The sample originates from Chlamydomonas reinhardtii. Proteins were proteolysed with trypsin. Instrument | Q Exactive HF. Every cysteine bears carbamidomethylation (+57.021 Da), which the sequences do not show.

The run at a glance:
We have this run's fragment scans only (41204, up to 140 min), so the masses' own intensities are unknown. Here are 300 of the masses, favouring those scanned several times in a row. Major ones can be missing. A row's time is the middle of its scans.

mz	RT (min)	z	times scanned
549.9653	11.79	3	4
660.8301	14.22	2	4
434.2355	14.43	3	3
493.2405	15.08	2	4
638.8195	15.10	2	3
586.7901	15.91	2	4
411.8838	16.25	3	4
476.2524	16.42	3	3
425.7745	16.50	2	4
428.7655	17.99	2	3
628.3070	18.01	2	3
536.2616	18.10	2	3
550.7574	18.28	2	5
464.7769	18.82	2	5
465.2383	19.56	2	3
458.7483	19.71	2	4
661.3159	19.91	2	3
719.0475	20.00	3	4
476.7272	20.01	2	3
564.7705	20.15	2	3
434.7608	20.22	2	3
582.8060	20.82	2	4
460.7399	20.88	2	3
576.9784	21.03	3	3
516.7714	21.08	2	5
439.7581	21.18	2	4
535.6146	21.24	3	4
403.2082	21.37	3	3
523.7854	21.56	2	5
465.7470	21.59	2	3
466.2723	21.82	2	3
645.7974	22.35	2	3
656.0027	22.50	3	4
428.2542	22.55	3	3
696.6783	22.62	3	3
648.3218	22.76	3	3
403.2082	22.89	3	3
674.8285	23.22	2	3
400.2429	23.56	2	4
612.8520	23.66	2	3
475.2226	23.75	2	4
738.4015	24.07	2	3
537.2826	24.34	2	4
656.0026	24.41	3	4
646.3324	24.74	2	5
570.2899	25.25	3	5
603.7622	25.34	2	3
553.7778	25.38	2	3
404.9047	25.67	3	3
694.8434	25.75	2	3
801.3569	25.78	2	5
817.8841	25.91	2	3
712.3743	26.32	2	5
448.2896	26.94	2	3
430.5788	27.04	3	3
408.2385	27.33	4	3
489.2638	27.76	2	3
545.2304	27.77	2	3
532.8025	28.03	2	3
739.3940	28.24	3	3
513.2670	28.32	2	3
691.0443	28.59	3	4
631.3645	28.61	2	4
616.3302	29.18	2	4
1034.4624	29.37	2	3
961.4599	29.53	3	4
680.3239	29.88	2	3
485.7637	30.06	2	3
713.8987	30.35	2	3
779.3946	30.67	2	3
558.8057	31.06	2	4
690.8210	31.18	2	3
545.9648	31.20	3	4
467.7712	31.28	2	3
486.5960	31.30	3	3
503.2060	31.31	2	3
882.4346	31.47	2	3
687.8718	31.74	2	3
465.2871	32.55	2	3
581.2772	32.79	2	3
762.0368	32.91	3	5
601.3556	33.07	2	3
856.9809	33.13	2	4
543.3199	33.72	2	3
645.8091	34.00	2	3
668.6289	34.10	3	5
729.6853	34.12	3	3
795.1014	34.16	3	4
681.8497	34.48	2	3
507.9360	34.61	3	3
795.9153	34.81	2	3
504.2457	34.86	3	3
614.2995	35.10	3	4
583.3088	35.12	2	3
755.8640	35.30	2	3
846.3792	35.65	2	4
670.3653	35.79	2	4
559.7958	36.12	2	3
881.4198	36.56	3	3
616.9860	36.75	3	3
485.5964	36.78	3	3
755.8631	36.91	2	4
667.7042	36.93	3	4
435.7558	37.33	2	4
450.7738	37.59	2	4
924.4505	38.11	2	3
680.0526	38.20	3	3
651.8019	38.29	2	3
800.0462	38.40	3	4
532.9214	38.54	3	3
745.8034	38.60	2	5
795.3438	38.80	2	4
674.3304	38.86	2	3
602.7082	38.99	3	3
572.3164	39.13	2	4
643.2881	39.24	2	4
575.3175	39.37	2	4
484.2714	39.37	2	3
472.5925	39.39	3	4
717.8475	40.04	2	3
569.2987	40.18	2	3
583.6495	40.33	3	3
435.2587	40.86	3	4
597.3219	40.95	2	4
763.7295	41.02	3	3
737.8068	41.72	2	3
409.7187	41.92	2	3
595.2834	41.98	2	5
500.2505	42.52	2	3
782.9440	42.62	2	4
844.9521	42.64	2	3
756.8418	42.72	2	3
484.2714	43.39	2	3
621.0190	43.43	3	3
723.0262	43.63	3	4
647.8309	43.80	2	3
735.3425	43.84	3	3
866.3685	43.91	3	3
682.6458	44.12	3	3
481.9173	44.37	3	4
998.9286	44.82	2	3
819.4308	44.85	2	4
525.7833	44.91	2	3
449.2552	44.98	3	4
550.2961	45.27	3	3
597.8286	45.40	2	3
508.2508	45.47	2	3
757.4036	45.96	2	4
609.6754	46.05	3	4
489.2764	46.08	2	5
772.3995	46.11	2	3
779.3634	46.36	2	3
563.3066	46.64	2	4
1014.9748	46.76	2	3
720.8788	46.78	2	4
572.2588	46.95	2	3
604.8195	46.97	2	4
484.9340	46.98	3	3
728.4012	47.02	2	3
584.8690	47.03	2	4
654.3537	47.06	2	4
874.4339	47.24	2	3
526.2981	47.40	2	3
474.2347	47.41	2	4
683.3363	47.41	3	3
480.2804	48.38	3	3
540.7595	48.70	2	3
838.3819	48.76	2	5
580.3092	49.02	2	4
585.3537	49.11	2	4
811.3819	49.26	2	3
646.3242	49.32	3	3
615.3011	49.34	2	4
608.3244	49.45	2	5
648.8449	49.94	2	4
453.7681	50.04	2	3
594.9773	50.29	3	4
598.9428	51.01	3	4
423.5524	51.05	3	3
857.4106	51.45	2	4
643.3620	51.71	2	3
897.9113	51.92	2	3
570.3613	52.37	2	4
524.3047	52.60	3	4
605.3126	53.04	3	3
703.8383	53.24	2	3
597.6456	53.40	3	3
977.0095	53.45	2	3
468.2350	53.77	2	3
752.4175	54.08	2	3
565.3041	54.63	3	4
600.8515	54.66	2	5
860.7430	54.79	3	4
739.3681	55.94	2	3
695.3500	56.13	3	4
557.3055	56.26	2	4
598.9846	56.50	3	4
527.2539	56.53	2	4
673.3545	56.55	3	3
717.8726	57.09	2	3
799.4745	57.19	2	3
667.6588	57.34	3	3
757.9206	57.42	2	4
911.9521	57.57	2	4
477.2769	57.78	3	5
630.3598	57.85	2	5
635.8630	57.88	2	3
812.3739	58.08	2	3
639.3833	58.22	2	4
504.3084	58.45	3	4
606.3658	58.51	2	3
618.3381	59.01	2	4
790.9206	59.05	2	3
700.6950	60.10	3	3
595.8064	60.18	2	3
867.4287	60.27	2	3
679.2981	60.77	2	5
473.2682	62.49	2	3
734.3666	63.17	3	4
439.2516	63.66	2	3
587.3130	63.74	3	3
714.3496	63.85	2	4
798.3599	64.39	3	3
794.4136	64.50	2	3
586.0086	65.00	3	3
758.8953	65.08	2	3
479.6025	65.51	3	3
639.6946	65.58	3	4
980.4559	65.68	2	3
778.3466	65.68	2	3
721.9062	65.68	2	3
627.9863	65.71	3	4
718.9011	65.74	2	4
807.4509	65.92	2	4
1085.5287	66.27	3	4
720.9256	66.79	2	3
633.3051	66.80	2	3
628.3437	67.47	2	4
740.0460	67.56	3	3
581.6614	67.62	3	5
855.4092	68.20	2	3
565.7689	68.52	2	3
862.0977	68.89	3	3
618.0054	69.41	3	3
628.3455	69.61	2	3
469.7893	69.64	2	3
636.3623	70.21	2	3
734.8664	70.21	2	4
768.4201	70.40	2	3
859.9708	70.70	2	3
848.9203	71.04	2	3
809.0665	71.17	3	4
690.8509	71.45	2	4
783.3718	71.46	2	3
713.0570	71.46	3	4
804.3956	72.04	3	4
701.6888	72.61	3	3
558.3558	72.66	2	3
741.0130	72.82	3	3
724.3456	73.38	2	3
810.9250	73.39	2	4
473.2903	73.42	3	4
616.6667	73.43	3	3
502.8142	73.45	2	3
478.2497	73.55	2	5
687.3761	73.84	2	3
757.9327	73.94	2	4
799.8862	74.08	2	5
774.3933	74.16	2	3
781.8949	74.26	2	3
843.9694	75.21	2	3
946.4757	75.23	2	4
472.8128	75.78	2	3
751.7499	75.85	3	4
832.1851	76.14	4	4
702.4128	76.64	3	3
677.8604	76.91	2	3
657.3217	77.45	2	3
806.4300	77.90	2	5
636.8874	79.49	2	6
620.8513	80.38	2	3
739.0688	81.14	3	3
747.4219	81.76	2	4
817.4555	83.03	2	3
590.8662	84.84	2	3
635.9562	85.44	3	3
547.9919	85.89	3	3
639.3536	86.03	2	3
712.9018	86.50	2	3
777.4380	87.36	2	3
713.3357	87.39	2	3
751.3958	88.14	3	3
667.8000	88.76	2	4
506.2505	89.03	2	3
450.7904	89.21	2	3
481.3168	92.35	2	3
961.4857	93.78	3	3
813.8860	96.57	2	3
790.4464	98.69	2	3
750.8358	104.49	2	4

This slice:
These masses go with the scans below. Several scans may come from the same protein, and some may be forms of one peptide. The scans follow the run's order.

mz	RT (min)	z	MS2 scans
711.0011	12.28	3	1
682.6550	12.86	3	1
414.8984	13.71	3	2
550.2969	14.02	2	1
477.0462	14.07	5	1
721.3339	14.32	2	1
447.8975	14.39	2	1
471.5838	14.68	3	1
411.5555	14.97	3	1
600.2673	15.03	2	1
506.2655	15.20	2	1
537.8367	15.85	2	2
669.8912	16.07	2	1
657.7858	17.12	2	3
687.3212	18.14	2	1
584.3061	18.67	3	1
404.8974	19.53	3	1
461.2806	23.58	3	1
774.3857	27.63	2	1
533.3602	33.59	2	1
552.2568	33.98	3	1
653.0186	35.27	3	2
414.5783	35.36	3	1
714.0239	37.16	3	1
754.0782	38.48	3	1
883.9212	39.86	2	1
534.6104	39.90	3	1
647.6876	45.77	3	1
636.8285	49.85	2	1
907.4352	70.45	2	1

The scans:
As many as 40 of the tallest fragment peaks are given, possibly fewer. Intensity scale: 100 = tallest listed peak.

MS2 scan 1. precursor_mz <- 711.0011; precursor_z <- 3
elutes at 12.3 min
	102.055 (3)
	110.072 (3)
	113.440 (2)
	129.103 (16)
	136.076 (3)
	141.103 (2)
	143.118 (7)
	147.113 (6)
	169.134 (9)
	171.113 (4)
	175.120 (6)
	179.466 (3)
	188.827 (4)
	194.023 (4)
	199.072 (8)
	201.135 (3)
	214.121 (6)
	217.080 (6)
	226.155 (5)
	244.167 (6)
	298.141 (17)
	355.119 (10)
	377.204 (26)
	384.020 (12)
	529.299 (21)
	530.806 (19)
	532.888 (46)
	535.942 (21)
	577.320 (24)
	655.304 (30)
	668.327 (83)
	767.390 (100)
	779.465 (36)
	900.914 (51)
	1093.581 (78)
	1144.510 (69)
Possible sequences:
1. ESVETKNQAETM[+15.9949]VYQTEK - strong
From: Uncharacterized protein (CHLRE_06g250100v5, A8HYV3)
Ion assignments:
147.113 y1
377.204 y3
668.327 y5
767.390 y6
1144.510 y9
217.080 b2
129.103 y1-H2O
199.072 b2-H2O
298.141 b3-H2O
102.055 a1
136.076 Imm-Y

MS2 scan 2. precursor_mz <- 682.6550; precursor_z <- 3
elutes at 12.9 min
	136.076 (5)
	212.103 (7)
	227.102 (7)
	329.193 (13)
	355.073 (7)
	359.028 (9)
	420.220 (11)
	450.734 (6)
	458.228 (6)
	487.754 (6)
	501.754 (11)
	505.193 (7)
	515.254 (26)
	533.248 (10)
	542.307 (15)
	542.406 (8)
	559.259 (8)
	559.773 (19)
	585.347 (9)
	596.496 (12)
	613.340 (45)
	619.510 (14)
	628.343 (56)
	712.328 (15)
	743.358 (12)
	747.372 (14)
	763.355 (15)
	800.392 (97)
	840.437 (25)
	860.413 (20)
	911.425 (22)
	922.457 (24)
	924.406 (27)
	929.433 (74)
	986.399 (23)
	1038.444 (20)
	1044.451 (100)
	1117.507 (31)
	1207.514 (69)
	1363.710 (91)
Possible sequences:
1. RKQEAPEYDEGDLGEGPR - very strong
From: Lupus La protein (CHLRE_17g724200v5, A0A2K3CQH8)
Ion assignments:
329.193 y3
458.228 y4
515.254 y5
628.343 y6
743.358 y7
800.392 y8
929.433 y9
1044.451 y10
1207.514 y11
542.307 b4
613.340 b5
420.220 b7(2+)
501.754 b8(2+)
1117.507 b9
559.259 b9(2+)
911.425 y9-H2O
585.347 a5
227.102 internal-PE
505.193 internal-PEYD
136.076 Imm-Y

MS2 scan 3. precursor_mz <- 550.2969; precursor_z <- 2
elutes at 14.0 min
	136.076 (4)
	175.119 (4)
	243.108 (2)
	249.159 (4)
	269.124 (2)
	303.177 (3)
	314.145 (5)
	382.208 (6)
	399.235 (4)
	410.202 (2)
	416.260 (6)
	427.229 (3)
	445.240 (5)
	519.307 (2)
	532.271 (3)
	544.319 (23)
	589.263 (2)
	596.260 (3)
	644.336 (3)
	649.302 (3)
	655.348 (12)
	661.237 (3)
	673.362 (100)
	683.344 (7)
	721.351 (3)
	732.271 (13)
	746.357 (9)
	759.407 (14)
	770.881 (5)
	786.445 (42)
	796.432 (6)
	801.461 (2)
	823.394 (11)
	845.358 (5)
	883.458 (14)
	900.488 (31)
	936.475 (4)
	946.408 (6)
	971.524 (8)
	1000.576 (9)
Possible sequences:
1. AGANIEQLQR - very strong
From: K Homology domain-containing protein (CHLRE_16g672750v5, A8J3F8)
Ion assignments:
175.119 y1
303.177 y2
416.260 y3
544.319 y4
673.362 y5
786.445 y6
900.488 y7
971.524 y8
314.145 b4
427.229 b5
399.235 y3-NH3
655.348 y5-H2O
883.458 y7-NH3
410.202 b5-NH3
243.108 internal-GAN

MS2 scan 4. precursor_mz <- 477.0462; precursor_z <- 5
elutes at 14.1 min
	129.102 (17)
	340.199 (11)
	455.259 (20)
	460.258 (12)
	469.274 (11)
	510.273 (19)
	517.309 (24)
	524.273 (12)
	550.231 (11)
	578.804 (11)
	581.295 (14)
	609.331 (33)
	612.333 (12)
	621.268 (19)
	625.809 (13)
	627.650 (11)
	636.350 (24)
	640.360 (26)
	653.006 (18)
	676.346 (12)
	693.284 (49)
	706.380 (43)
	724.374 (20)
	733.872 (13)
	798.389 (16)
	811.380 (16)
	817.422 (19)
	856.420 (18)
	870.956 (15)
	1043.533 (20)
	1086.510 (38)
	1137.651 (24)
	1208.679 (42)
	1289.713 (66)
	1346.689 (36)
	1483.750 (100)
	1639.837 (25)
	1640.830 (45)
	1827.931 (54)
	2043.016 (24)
Possible sequences:
1. AAVPSGASTGVHEAVELRDGDKSK - strong
From: phosphopyruvate hydratase (CHLRE_12g513200v5, A8JH98)
Ion assignments:
524.273 y9(2+)
609.331 y11(2+)
1346.689 y12
1483.750 y13
1639.837 y15
870.956 y16(2+)
1827.931 y17
2043.016 y20
129.102 y1-H2O
733.872 y13-NH3(2+)
724.374 b9-H2O
1640.830 y15 iso1

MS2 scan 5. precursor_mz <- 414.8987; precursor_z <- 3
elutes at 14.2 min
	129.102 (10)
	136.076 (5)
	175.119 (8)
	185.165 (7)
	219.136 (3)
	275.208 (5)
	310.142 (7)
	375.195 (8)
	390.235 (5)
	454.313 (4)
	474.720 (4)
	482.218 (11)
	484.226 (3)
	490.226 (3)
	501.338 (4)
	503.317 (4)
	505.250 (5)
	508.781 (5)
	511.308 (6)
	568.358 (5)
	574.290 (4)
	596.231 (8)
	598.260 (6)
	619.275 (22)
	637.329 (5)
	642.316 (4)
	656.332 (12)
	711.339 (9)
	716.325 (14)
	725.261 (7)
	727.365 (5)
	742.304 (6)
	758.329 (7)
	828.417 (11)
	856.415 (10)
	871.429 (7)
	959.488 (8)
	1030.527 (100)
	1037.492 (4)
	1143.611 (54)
Possible sequences:
1. VLAALREDAER - very strong
From: Uncharacterized protein (CHLRE_07g314650v5, A8I670)
Ion assignments:
175.119 y1
375.195 y3
490.226 y4
619.275 y5
310.142 y5(2+)
959.488 y8
1030.527 y9
1143.611 y10
871.429 y7-NH3
185.165 a2
Likely co-fragmented peptide: HVDEDEKLALLDKK (4+), giving y2 275.208, y3 390.235, y4 503.317, b5 596.231, b9 1037.492

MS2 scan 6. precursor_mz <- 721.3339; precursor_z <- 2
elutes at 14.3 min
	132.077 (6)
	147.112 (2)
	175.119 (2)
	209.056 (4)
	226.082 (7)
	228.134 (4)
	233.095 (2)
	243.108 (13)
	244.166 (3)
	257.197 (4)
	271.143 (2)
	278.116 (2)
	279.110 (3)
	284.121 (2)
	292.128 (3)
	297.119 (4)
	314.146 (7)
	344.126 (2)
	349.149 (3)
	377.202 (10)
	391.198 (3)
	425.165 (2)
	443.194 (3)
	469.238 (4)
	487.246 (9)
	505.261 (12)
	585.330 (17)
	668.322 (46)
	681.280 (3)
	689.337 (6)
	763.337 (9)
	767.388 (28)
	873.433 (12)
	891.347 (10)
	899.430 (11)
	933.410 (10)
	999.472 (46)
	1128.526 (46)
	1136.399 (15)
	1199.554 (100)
Against scan 1, the neutral mass is about 689.33 Da lighter. Recurring here: that scan's y1, y3, y5 and y6.
Possible sequences:
1. NQAETMVYQTEK - very strong
From: Uncharacterized protein (CHLRE_06g250100v5, A8HYV3)
Ion assignments:
147.112 y1
377.202 y3
505.261 y4
668.322 y5
767.388 y6
999.472 y8
1128.526 y9
1199.554 y10
243.108 b2
314.146 b3
487.246 y4-H2O
226.082 b2-NH3
297.119 b3-NH3
233.095 internal-TM
292.128 internal-YQ
391.198 internal-VYQ

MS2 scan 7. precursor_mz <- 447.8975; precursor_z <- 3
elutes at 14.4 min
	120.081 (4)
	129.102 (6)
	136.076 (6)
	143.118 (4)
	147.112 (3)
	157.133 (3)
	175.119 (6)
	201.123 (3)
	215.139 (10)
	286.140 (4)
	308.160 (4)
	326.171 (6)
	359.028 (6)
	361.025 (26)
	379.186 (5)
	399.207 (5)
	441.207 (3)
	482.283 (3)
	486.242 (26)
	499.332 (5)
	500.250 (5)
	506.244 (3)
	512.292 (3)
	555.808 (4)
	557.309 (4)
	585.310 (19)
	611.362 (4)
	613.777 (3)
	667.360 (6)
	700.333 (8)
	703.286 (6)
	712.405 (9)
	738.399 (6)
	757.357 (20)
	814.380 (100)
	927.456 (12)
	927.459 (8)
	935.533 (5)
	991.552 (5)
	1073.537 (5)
Possible sequences:
1. ELTALGGDVSHSR - very strong
From: Dynamin-related GTPase (CHLRE_05g245950v5, A0A2K3DS62)
Ion assignments:
175.119 y1
399.207 y3
486.242 y4
585.310 y5
700.333 y6
757.357 y7
379.186 y7(2+)
814.380 y8
927.459 y9
326.171 b3-H2O
215.139 a2

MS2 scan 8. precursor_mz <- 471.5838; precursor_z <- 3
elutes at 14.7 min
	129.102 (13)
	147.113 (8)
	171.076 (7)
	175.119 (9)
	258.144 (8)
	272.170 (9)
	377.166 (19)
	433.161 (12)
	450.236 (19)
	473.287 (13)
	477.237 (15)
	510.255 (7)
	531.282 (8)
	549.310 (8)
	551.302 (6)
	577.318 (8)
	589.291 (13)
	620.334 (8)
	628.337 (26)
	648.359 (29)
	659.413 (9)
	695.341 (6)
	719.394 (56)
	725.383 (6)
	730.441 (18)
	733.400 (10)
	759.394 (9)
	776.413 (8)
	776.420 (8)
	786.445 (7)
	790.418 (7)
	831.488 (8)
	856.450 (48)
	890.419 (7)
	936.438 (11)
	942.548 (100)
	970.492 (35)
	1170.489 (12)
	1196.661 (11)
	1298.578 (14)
Possible sequences:
1. SEIINHAASTLEK - very strong
From: Dynamin-related GTPase (CHLRE_05g245950v5, A0A2K3DS62)
Ion assignments:
147.113 y1
577.318 y5
648.359 y6
719.394 y7
856.450 y8
970.492 y9
1196.661 y11
129.102 y1-H2O
258.144 y2-H2O
477.237 y9-NH3(2+)

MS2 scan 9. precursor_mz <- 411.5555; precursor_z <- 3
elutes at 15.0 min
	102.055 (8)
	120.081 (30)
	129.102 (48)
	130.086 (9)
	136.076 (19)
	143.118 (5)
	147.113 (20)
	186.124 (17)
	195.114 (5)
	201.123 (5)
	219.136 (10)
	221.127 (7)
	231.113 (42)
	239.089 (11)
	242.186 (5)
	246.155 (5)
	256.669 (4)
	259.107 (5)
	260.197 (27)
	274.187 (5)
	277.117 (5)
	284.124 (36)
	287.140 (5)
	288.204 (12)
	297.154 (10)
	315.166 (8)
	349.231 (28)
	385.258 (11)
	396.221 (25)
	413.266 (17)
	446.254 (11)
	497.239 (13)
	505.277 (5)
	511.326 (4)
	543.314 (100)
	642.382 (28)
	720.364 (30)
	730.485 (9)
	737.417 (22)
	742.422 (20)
Possible sequences:
1. EFEGKVPADIK - very strong
From: Uncharacterized protein (CHLRE_06g250100v5, A8HYV3)
Ion assignments:
147.113 y1
260.197 y2
543.314 y5
642.382 y6
277.117 b2
129.102 y1-H2O
130.086 y1-NH3
242.186 y2-H2O
259.107 b2-H2O
287.140 b5-H2O(2+)
102.055 a1
284.124 internal-PAD
297.154 internal-EGK-H2O
315.166 internal-EGK
120.081 Imm-F

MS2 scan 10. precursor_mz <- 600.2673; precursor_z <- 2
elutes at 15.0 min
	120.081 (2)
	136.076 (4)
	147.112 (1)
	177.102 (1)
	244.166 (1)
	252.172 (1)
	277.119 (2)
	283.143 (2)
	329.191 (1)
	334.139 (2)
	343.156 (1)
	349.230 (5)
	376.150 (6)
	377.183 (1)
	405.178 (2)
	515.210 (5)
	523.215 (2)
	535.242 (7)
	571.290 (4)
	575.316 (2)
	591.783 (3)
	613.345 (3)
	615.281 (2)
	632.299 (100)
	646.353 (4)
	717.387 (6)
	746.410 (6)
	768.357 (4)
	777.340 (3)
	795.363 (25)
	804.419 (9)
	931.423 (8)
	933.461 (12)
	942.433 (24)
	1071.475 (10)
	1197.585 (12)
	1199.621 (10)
Possible sequences:
1. AGEFYPGTSDR - very strong
From: K Homology domain-containing protein (CHLRE_16g672750v5, A8J3F8)
Ion assignments:
377.183 y3
535.242 y5
632.299 y6
795.363 y7
942.433 y8
1071.475 y9
405.178 b4
615.281 y6-NH3
277.119 internal-EF
334.139 internal-GEF
120.081 Imm-F
136.076 Imm-Y

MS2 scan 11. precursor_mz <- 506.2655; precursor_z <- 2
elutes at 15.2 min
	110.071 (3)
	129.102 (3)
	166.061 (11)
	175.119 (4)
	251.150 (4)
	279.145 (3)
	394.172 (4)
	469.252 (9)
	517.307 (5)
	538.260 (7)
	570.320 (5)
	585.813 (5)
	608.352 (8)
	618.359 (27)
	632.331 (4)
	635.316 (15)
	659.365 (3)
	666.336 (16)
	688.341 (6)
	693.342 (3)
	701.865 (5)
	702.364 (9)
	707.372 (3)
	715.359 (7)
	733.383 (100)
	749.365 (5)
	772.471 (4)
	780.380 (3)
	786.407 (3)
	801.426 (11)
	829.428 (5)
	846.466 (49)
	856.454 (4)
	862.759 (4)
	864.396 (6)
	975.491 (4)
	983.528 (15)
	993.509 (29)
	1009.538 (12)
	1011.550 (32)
Possible sequences:
1. [+27.9949]-HIDTQLTR - strong
From: Uncharacterized protein (CHLRE_06g250100v5, A8HYV3)
Ion assignments:
175.119 y1
517.307 y4
618.359 y5
733.383 y6
846.466 y7
166.061 b1
279.145 b2
394.172 b3
251.150 a2
110.071 Imm-H

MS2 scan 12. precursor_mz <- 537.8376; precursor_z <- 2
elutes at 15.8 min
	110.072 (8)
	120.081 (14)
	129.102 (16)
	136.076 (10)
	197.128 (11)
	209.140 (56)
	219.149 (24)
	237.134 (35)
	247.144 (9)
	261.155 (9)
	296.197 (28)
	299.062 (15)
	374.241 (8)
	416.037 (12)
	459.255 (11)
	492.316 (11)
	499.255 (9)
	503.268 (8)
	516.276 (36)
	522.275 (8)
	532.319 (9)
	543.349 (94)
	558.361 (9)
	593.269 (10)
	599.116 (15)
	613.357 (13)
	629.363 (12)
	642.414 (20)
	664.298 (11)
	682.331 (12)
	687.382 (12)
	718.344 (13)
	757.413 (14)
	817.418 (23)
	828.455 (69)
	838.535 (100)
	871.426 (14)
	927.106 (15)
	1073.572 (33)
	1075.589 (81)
Possible sequences:
1. HVPVVPVVTK - strong
From: Uncharacterized protein (CHLRE_12g556250v5, A8IYS5)
Ion assignments:
543.349 y5
642.414 y6
838.535 y8
237.134 b2
532.319 b5
629.363 b6
129.102 y1-H2O
209.140 a2
296.197 internal-VPV
492.316 internal-PVVPV
110.072 Imm-H

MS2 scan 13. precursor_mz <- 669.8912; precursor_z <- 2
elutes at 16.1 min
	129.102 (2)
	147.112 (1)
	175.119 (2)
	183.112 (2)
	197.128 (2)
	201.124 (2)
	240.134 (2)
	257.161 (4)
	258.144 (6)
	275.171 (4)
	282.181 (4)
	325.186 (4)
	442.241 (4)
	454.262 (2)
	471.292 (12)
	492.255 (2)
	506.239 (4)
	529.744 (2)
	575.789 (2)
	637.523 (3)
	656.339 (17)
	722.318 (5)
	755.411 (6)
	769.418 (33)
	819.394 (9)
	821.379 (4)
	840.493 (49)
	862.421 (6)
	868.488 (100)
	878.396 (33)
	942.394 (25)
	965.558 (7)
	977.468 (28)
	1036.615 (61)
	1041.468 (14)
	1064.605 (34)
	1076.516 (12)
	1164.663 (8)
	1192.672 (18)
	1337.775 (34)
Possible sequences:
1. RLEQELVPVQK - very strong
From: Maintenance of Photosystem II under High light 2 C-terminal domain-containing protein (CHLRE_06g256250v5, A8HY43)
Ion assignments:
147.112 y1
275.171 y2
471.292 y4
656.339 b5
769.418 b6
868.488 b7
1064.605 b9
1192.672 b10
129.102 y1-H2O
257.161 y2-H2O
258.144 y2-NH3
454.262 y4-NH3
1164.663 y10-H2O
840.493 a7
1036.615 a9
197.128 internal-VP
325.186 internal-PVQ

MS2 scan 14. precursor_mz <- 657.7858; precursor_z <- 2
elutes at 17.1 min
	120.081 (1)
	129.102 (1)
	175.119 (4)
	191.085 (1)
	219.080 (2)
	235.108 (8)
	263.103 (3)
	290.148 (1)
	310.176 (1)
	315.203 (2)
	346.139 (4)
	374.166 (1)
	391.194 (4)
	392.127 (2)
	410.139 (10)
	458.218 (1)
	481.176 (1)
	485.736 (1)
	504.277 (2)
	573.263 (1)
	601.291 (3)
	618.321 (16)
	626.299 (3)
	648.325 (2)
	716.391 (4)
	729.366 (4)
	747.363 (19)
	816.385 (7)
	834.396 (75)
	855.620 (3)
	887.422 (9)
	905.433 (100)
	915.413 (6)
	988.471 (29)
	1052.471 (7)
Possible sequences:
1. DFM[+15.9949]ASENLTDR - very strong
From: Maintenance of Photosystem II under High light 2 C-terminal domain-containing protein (CHLRE_06g256250v5, A8HY43)
Ion assignments:
175.119 y1
290.148 y2
391.194 y3
504.277 y4
618.321 y5
747.363 y6
834.396 y7
905.433 y8
1052.471 y9
263.103 b2
410.139 b3
481.176 b4
374.166 y3-NH3
601.291 y5-NH3
816.385 y7-H2O
887.422 y8-H2O
988.471 y9-CH4SO
346.139 b3-CH4SO
392.127 b3-H2O
235.108 a2
191.085 internal-M[+15.9949]A-CO
219.080 internal-M[+15.9949]A
120.081 Imm-F

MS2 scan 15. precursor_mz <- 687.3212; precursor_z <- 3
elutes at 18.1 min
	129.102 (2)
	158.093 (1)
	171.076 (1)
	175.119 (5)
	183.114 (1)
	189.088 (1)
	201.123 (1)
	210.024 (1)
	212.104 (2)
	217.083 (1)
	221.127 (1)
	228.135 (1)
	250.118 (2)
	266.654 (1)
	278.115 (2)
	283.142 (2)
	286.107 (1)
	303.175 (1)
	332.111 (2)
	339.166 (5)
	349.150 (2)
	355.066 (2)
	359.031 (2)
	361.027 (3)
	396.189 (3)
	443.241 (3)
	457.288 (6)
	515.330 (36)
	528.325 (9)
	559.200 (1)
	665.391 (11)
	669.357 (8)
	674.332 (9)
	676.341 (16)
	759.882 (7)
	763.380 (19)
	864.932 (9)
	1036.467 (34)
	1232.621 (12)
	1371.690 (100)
Possible sequences:
1. TDDPNAVDYGEFAHAPGRK - strong
From: Dynamin-related GTPase (CHLRE_05g245950v5, A0A2K3DS62)
Ion assignments:
457.288 y4
528.325 y5
665.391 y6
1232.621 y11
674.332 y12(2+)
864.932 y16(2+)
217.083 b2
332.111 b3
129.102 y1-H2O
189.088 a2

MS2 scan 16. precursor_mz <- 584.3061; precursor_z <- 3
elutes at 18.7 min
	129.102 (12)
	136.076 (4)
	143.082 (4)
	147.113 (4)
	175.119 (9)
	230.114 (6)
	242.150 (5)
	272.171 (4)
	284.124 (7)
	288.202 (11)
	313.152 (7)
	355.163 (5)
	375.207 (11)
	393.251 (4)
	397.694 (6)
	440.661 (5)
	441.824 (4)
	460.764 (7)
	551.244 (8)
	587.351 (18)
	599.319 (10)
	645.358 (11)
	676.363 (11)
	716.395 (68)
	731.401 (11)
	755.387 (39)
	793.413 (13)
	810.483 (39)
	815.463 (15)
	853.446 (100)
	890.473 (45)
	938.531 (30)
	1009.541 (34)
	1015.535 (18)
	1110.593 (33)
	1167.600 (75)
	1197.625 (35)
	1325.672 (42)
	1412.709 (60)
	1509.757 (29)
Compared with scan 4, this peptide measures about 630.30 Da lighter. Shifted by that mass: that scan's y12 to 716.395 (y6 here), y13 to 853.446 (y7 here), y15 to 1009.541 (y9 here), y17 to 1197.625 (y11 here), y20 to 1412.709 (y14 here).
Possible sequences:
1. AAVPSGASTGVHEAVELR - very strong
From: phosphopyruvate hydratase (CHLRE_12g513200v5, A8JH98)
Ion assignments:
175.119 y1
288.202 y2
587.351 y5
716.395 y6
853.446 y7
1009.541 y9
1110.593 y10
1197.625 y11
599.319 y11(2+)
1325.672 y13
1412.709 y14
1509.757 y15
755.387 y15(2+)
143.082 b2
242.150 b3
313.152 internal-PSGA

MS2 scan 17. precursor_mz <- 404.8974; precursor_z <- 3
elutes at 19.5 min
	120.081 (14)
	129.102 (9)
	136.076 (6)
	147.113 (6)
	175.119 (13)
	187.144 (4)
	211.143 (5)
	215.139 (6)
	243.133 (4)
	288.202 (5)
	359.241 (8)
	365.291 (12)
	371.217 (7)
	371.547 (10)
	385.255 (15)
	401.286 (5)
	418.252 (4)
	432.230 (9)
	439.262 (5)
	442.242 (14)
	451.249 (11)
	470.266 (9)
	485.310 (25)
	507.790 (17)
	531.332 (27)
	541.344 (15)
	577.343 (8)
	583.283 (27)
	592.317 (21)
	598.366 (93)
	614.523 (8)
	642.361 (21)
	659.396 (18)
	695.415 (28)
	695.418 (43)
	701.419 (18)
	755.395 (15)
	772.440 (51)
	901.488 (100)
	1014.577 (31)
Possible sequences:
1. TPLEALRPGMK - very strong
From: Ribosomal protein S1 homologue (S1, Q70DX8)
Ion assignments:
147.113 y1
432.230 y4
701.419 y6
772.440 y7
901.488 y8
451.249 y8(2+)
1014.577 y9
507.790 y9(2+)
371.217 y10(3+)
129.102 y1-H2O
442.242 y8-H2O(2+)

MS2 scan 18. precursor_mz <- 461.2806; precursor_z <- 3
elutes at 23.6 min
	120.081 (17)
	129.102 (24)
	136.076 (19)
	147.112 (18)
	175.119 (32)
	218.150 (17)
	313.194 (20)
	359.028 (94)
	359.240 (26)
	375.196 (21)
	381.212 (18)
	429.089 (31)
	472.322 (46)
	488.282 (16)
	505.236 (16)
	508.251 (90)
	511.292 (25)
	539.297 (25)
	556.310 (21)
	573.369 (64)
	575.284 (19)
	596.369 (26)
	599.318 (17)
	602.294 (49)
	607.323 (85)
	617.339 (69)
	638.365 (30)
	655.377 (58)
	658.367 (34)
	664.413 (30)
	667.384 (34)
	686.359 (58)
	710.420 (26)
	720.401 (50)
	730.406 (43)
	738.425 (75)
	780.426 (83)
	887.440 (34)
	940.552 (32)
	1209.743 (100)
Possible sequences:
1. TALRAPGAATLIAR - very strong
From: Uncharacterized protein (CHLRE_07g332300v5, A0A2K3DJX6)
Ion assignments:
175.119 y1
359.240 y3
472.322 y4
573.369 y5
940.552 y10
1209.743 y12
667.384 b7
738.425 b8
596.369 y12-H2O(2+)
720.401 b8-H2O

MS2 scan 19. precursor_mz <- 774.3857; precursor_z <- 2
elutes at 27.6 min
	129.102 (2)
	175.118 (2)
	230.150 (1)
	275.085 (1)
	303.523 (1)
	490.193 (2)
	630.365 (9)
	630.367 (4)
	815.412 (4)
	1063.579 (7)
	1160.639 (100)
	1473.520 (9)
Possible sequences: unassigned

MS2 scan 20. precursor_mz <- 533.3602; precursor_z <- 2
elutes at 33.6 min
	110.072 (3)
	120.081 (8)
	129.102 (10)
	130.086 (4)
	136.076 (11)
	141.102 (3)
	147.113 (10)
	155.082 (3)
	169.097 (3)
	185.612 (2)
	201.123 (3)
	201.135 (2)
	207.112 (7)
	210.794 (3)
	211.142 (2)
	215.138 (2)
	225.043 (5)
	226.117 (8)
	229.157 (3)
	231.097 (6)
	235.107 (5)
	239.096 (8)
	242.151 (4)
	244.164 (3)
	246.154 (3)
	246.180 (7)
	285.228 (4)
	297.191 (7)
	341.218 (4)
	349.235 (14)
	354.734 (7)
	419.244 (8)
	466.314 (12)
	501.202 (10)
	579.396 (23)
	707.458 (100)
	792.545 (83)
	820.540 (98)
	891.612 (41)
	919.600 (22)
Possible sequences:
1. RPLVLQLVK - very strong
From: Dynamin-related GTPase (CHLRE_05g245950v5, A0A2K3DS62)
Ion assignments:
147.113 y1
246.180 y2
244.164 y4(2+)
466.314 b4
579.396 b5
707.458 b6
820.540 b7
919.600 b8
129.102 y1-H2O
130.086 y1-NH3
229.157 y2-NH3
349.235 b3-H2O
792.545 a7
891.612 a8
211.142 internal-PL
242.151 internal-LQ
341.218 internal-VLQ

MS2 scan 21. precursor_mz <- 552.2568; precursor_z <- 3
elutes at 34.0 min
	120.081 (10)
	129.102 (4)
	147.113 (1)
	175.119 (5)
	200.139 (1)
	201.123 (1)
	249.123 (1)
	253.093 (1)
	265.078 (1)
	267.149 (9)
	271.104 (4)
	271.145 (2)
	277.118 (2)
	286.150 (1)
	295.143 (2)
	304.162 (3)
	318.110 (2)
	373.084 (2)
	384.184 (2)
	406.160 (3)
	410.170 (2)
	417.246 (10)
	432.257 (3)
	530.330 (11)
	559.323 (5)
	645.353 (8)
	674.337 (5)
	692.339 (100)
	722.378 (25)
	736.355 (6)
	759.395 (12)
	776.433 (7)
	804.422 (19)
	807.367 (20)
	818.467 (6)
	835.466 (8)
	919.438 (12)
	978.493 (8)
Possible sequences:
1. AKFEEMCNDLLER - very strong
From: Uncharacterized protein (CHLRE_06g250100v5, A8HYV3)
Ion assignments:
175.119 y1
304.162 y2
417.246 y3
530.330 y4
645.353 y5
759.395 y6
919.438 y7
200.139 b2
286.150 y2-H2O
406.160 internal-FEE
120.081 Imm-F

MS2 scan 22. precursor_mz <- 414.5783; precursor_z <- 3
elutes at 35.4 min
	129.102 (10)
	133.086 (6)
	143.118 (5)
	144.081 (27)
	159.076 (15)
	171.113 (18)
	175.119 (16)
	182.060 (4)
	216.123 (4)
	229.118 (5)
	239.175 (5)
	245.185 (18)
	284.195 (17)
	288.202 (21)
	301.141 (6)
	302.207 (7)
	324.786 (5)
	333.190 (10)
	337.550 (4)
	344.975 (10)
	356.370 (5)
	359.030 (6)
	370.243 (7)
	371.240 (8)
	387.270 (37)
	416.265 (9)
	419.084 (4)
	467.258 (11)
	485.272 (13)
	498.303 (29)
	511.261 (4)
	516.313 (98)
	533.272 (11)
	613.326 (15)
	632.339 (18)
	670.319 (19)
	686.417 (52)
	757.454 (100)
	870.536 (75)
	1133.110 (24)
Possible sequences:
1. DAGKIAGLEVLR - very strong
From: Uncharacterized protein (CHLRE_06g250100v5, A8HYV3)
Ion assignments:
175.119 y1
288.202 y2
387.270 y3
516.313 y4
686.417 y6
757.454 y7
870.536 y8
485.272 b5
613.326 b7
370.243 y3-NH3
498.303 y4-H2O
467.258 b5-H2O
159.076 a2
143.118 internal-GL-CO
171.113 internal-GL
229.118 internal-EV

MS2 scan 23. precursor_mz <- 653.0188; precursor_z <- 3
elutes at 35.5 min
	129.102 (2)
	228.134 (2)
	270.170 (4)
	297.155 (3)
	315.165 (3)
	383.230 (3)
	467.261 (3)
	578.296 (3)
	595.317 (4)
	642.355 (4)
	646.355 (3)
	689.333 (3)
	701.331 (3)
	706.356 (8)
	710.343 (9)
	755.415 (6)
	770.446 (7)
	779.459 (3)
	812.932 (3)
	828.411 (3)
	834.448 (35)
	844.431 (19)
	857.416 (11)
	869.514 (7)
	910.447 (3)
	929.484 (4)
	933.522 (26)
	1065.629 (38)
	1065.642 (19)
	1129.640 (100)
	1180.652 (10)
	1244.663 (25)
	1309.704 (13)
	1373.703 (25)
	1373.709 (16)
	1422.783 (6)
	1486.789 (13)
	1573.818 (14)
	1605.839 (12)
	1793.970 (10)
Possible sequences:
1. VGLNSIEDPVVKQNLM[+15.9949]GK - very strong
From: Photosystem II protein PSBR, chloroplastic (PSBR, A0A2K3DMP5)
Ion assignments:
578.296 y5
706.356 y6
834.448 y7
933.522 y8
467.261 y8(2+)
1129.640 y10
1244.663 y11
1373.709 y12
1486.789 y13
1573.818 y14
844.431 y15(2+)
929.484 y17(2+)
828.411 b8
642.355 y6-CH4SO
689.333 y6-NH3
770.446 y7-CH4SO
869.514 y8-CH4SO
1065.642 y10-CH4SO
1309.704 y12-CH4SO
1422.783 y13-CH4SO
1793.970 y17-CH4SO
129.102 a2
228.134 internal-LN
297.155 internal-LNS-H2O
315.165 internal-LNS

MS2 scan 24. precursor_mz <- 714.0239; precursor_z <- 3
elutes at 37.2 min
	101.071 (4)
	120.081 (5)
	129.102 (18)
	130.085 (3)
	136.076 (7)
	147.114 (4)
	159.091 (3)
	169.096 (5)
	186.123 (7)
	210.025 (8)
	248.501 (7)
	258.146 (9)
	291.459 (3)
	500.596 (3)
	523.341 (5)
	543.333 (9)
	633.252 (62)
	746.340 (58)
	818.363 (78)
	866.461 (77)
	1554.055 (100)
Possible sequences:
1. GKPEYQDLQNTGTTFLAEK - weak
From: Dynamin-related GTPase (CHLRE_05g245950v5, A0A2K3DS62), if the peptide is right
Ion assignments:
147.114 y1
866.461 y8
186.123 b2
818.363 b7
129.102 y1-H2O
130.085 y1-NH3
258.146 y2-H2O
169.096 b2-NH3
633.252 internal-PEYQD
746.340 internal-PEYQDL
101.071 Imm-Q
120.081 Imm-F
136.076 Imm-Y

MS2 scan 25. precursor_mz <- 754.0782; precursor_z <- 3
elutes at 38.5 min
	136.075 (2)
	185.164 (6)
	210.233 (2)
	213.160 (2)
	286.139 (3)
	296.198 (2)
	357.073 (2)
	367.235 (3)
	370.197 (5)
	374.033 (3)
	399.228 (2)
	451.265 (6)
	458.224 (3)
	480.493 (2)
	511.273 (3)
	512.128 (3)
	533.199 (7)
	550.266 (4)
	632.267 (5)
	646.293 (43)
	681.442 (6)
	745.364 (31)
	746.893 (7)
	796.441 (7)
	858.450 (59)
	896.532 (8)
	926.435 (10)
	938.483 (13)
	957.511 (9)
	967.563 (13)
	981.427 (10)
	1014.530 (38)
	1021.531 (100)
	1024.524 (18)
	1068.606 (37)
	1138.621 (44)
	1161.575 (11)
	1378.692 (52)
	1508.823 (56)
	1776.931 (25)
Possible sequences:
1. LVTAVGEVINKDPETKDYLR - strong
From: Alpha-1,4 glucan phosphorylase (PHOA, Q2VA40)
Ion assignments:
451.265 y3
1021.531 y8
511.273 y8(2+)
1378.692 y11
1776.931 y15
938.483 y16(2+)
1024.524 y18(2+)
213.160 b2
296.198 b3-H2O
367.235 b4-H2O
185.164 a2
286.139 internal-VGE
136.075 Imm-Y

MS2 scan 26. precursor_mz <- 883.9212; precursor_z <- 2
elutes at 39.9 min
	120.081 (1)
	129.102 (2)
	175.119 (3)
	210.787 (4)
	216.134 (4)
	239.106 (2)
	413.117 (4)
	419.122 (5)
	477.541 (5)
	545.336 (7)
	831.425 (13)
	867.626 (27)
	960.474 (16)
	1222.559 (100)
Possible sequences:
1. [-17.0265]-QAFSKFDENGDGVITR - strong
From: Uncharacterized protein (CHLRE_17g705000v5, A8IPQ9)
Ion assignments:
175.119 y1
545.336 y5
831.425 y8
960.474 y9
1222.559 y11
216.134 internal-SK
120.081 Imm-F

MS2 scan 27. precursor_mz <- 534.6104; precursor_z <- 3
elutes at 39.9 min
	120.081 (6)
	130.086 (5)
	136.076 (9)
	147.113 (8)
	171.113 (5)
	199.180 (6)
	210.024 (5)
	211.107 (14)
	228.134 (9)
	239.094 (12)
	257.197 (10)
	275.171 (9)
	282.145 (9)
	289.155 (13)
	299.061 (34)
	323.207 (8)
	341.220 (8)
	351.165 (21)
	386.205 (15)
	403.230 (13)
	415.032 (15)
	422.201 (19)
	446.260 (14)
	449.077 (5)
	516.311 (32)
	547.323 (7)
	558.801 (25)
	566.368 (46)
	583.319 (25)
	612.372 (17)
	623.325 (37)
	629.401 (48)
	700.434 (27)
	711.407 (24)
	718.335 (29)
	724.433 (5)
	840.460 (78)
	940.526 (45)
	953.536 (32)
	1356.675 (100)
Possible sequences:
1. [+42.0106]-SVQEYIEKHGLEK - very strong
From: phosphopyruvate hydratase (CHLRE_12g513200v5, A8JH98)
Ion assignments:
147.113 y1
446.260 y4
583.319 y5
711.407 y6
840.460 y7
953.536 y8
558.801 y9(2+)
623.325 y10(2+)
130.086 y1-NH3
1356.675 y11-NH3
211.107 b2-H2O
171.113 internal-GL
228.134 internal-VQ
136.076 Imm-Y

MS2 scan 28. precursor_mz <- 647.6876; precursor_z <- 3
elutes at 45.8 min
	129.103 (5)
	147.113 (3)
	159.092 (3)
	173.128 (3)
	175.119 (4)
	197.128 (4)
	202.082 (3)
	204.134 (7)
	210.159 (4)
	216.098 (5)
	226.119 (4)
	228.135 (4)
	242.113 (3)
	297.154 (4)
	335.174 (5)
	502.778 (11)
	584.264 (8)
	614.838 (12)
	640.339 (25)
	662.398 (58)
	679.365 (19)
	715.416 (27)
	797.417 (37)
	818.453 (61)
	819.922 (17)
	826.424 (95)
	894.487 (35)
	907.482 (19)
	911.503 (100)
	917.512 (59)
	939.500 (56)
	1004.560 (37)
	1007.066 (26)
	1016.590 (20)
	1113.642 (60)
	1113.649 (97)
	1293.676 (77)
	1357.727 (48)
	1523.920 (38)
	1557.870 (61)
Against scan 23, the neutral mass is about 15.99 Da lighter. Moved by the same mass: that scan's y7 to 818.453, y8 to 917.512, y10 to 1113.642, y12 to 1357.727.
Possible sequences:
1. VGLNSIEDPVVKQNLMGK - very strong
From: Photosystem II protein PSBR, chloroplastic (PSBR, A0A2K3DMP5)
Ion assignments:
147.113 y1
204.134 y2
335.174 y3
818.453 y7
917.512 y8
1016.590 y9
1113.642 y10
614.838 y11(2+)
1357.727 y12
679.365 y12(2+)
129.103 a2

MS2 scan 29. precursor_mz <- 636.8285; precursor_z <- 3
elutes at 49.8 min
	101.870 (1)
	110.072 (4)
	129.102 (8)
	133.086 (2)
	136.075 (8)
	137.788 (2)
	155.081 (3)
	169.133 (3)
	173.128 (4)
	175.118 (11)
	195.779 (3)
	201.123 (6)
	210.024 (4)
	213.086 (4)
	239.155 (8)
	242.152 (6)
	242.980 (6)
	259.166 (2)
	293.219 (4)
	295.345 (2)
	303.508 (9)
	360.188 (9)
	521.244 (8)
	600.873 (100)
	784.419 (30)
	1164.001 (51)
Possible sequences: no confident match

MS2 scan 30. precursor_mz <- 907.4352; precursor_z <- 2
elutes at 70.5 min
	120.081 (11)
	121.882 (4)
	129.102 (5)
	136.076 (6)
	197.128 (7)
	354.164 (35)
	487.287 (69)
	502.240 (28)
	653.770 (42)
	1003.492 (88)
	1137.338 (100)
Possible sequences:
1. [-17.0265]-QIEFYFSDSNLPKDK - weak
From: Lupus La protein (CHLRE_17g724200v5, A0A2K3CQH8), if the peptide is right
Ion assignments:
487.287 y4
1003.492 y9
354.164 b3
129.102 y1-H2O
197.128 a2
120.081 Imm-F
136.076 Imm-Y

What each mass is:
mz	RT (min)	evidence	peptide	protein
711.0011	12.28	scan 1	ESVETKNQAETM[+15.9949]VYQTEK	Uncharacterized protein (A8HYV3)
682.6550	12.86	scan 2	RKQEAPEYDEGDLGEGPR	Lupus La protein (A0A2K3CQH8)
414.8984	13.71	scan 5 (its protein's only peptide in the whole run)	VLAALREDAER	Uncharacterized protein (A8I670) (rests on one peptide)
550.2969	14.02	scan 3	AGANIEQLQR	K Homology domain-containing protein (A8J3F8)
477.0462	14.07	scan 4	AAVPSGASTGVHEAVELRDGDKSK	phosphopyruvate hydratase (A8JH98)
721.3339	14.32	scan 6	NQAETMVYQTEK	Uncharacterized protein (A8HYV3)
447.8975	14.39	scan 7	ELTALGGDVSHSR	Dynamin-related GTPase (A0A2K3DS62)
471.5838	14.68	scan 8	SEIINHAASTLEK	Dynamin-related GTPase (A0A2K3DS62)
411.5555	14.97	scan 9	EFEGKVPADIK	Uncharacterized protein (A8HYV3)
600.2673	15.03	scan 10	AGEFYPGTSDR	K Homology domain-containing protein (A8J3F8)
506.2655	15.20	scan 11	[+27.9949]-HIDTQLTR	Uncharacterized protein (A8HYV3)
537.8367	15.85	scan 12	HVPVVPVVTK	Uncharacterized protein (A8IYS5)
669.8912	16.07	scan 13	RLEQELVPVQK	Maintenance of Photosystem II under High light 2 C-terminal domain-containing protein (A8HY43)
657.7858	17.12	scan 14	DFM[+15.9949]ASENLTDR	Maintenance of Photosystem II under High light 2 C-terminal domain-containing protein (A8HY43)
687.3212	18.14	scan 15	TDDPNAVDYGEFAHAPGRK	Dynamin-related GTPase (A0A2K3DS62)
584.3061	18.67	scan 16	AAVPSGASTGVHEAVELR	phosphopyruvate hydratase (A8JH98)
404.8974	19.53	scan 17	TPLEALRPGMK	Ribosomal protein S1 homologue (Q70DX8)
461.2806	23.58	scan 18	TALRAPGAATLIAR	Uncharacterized protein (A0A2K3DJX6)
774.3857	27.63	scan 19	unknown	-
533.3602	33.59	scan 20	RPLVLQLVK	Dynamin-related GTPase (A0A2K3DS62)
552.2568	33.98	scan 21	AKFEEMCNDLLER	Uncharacterized protein (A8HYV3)
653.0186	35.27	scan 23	VGLNSIEDPVVKQNLM[+15.9949]GK	PSBR
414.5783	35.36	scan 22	DAGKIAGLEVLR	Uncharacterized protein (A8HYV3)
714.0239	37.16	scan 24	GKPEYQDLQNTGTTFLAEK (uncertain)	Dynamin-related GTPase (A0A2K3DS62), if the peptide is right
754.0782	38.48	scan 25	LVTAVGEVINKDPETKDYLR	PHOA
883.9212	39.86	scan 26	[-17.0265]-QAFSKFDENGDGVITR	Uncharacterized protein (A8IPQ9)
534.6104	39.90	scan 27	[+42.0106]-SVQEYIEKHGLEK	phosphopyruvate hydratase (A8JH98)
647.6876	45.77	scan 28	VGLNSIEDPVVKQNLMGK	PSBR
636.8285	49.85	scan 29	unknown	-
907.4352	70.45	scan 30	[-17.0265]-QIEFYFSDSNLPKDK (uncertain)	Lupus La protein (A0A2K3CQH8), if the peptide is right

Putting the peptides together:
- Scans 1, 6, 9, 11, 21 and 22: 6 peptides of Uncharacterized protein (CHLRE_06g250100v5, A8HYV3). These scans cover residues 194-205, 328-348, 565-582 and 586-596 of its 679 residues.
- Scans 3 and 10: 2 peptides of K Homology domain-containing protein (CHLRE_16g672750v5, A8J3F8). These scans cover residues 61-70 and 81-91 of its 338 residues.
- Scans 4, 16 and 27: 3 peptides of phosphopyruvate hydratase (CHLRE_12g513200v5, A8JH98). These scans cover residues 2-14 and 77-100 of its 477 residues.
- Scans 7, 8, 15 and 20: 4 peptides of Dynamin-related GTPase (CHLRE_05g245950v5, A0A2K3DS62). These scans cover residues 69-96, 318-330 and 459-471 of its 628 residues. Scan 24 may belong here too.
- Scans 13 and 14: 2 peptides of Maintenance of Photosystem II under High light 2 C-terminal domain-containing protein (CHLRE_06g256250v5, A8HY43). These scans cover residues 81-102 of its 196 residues.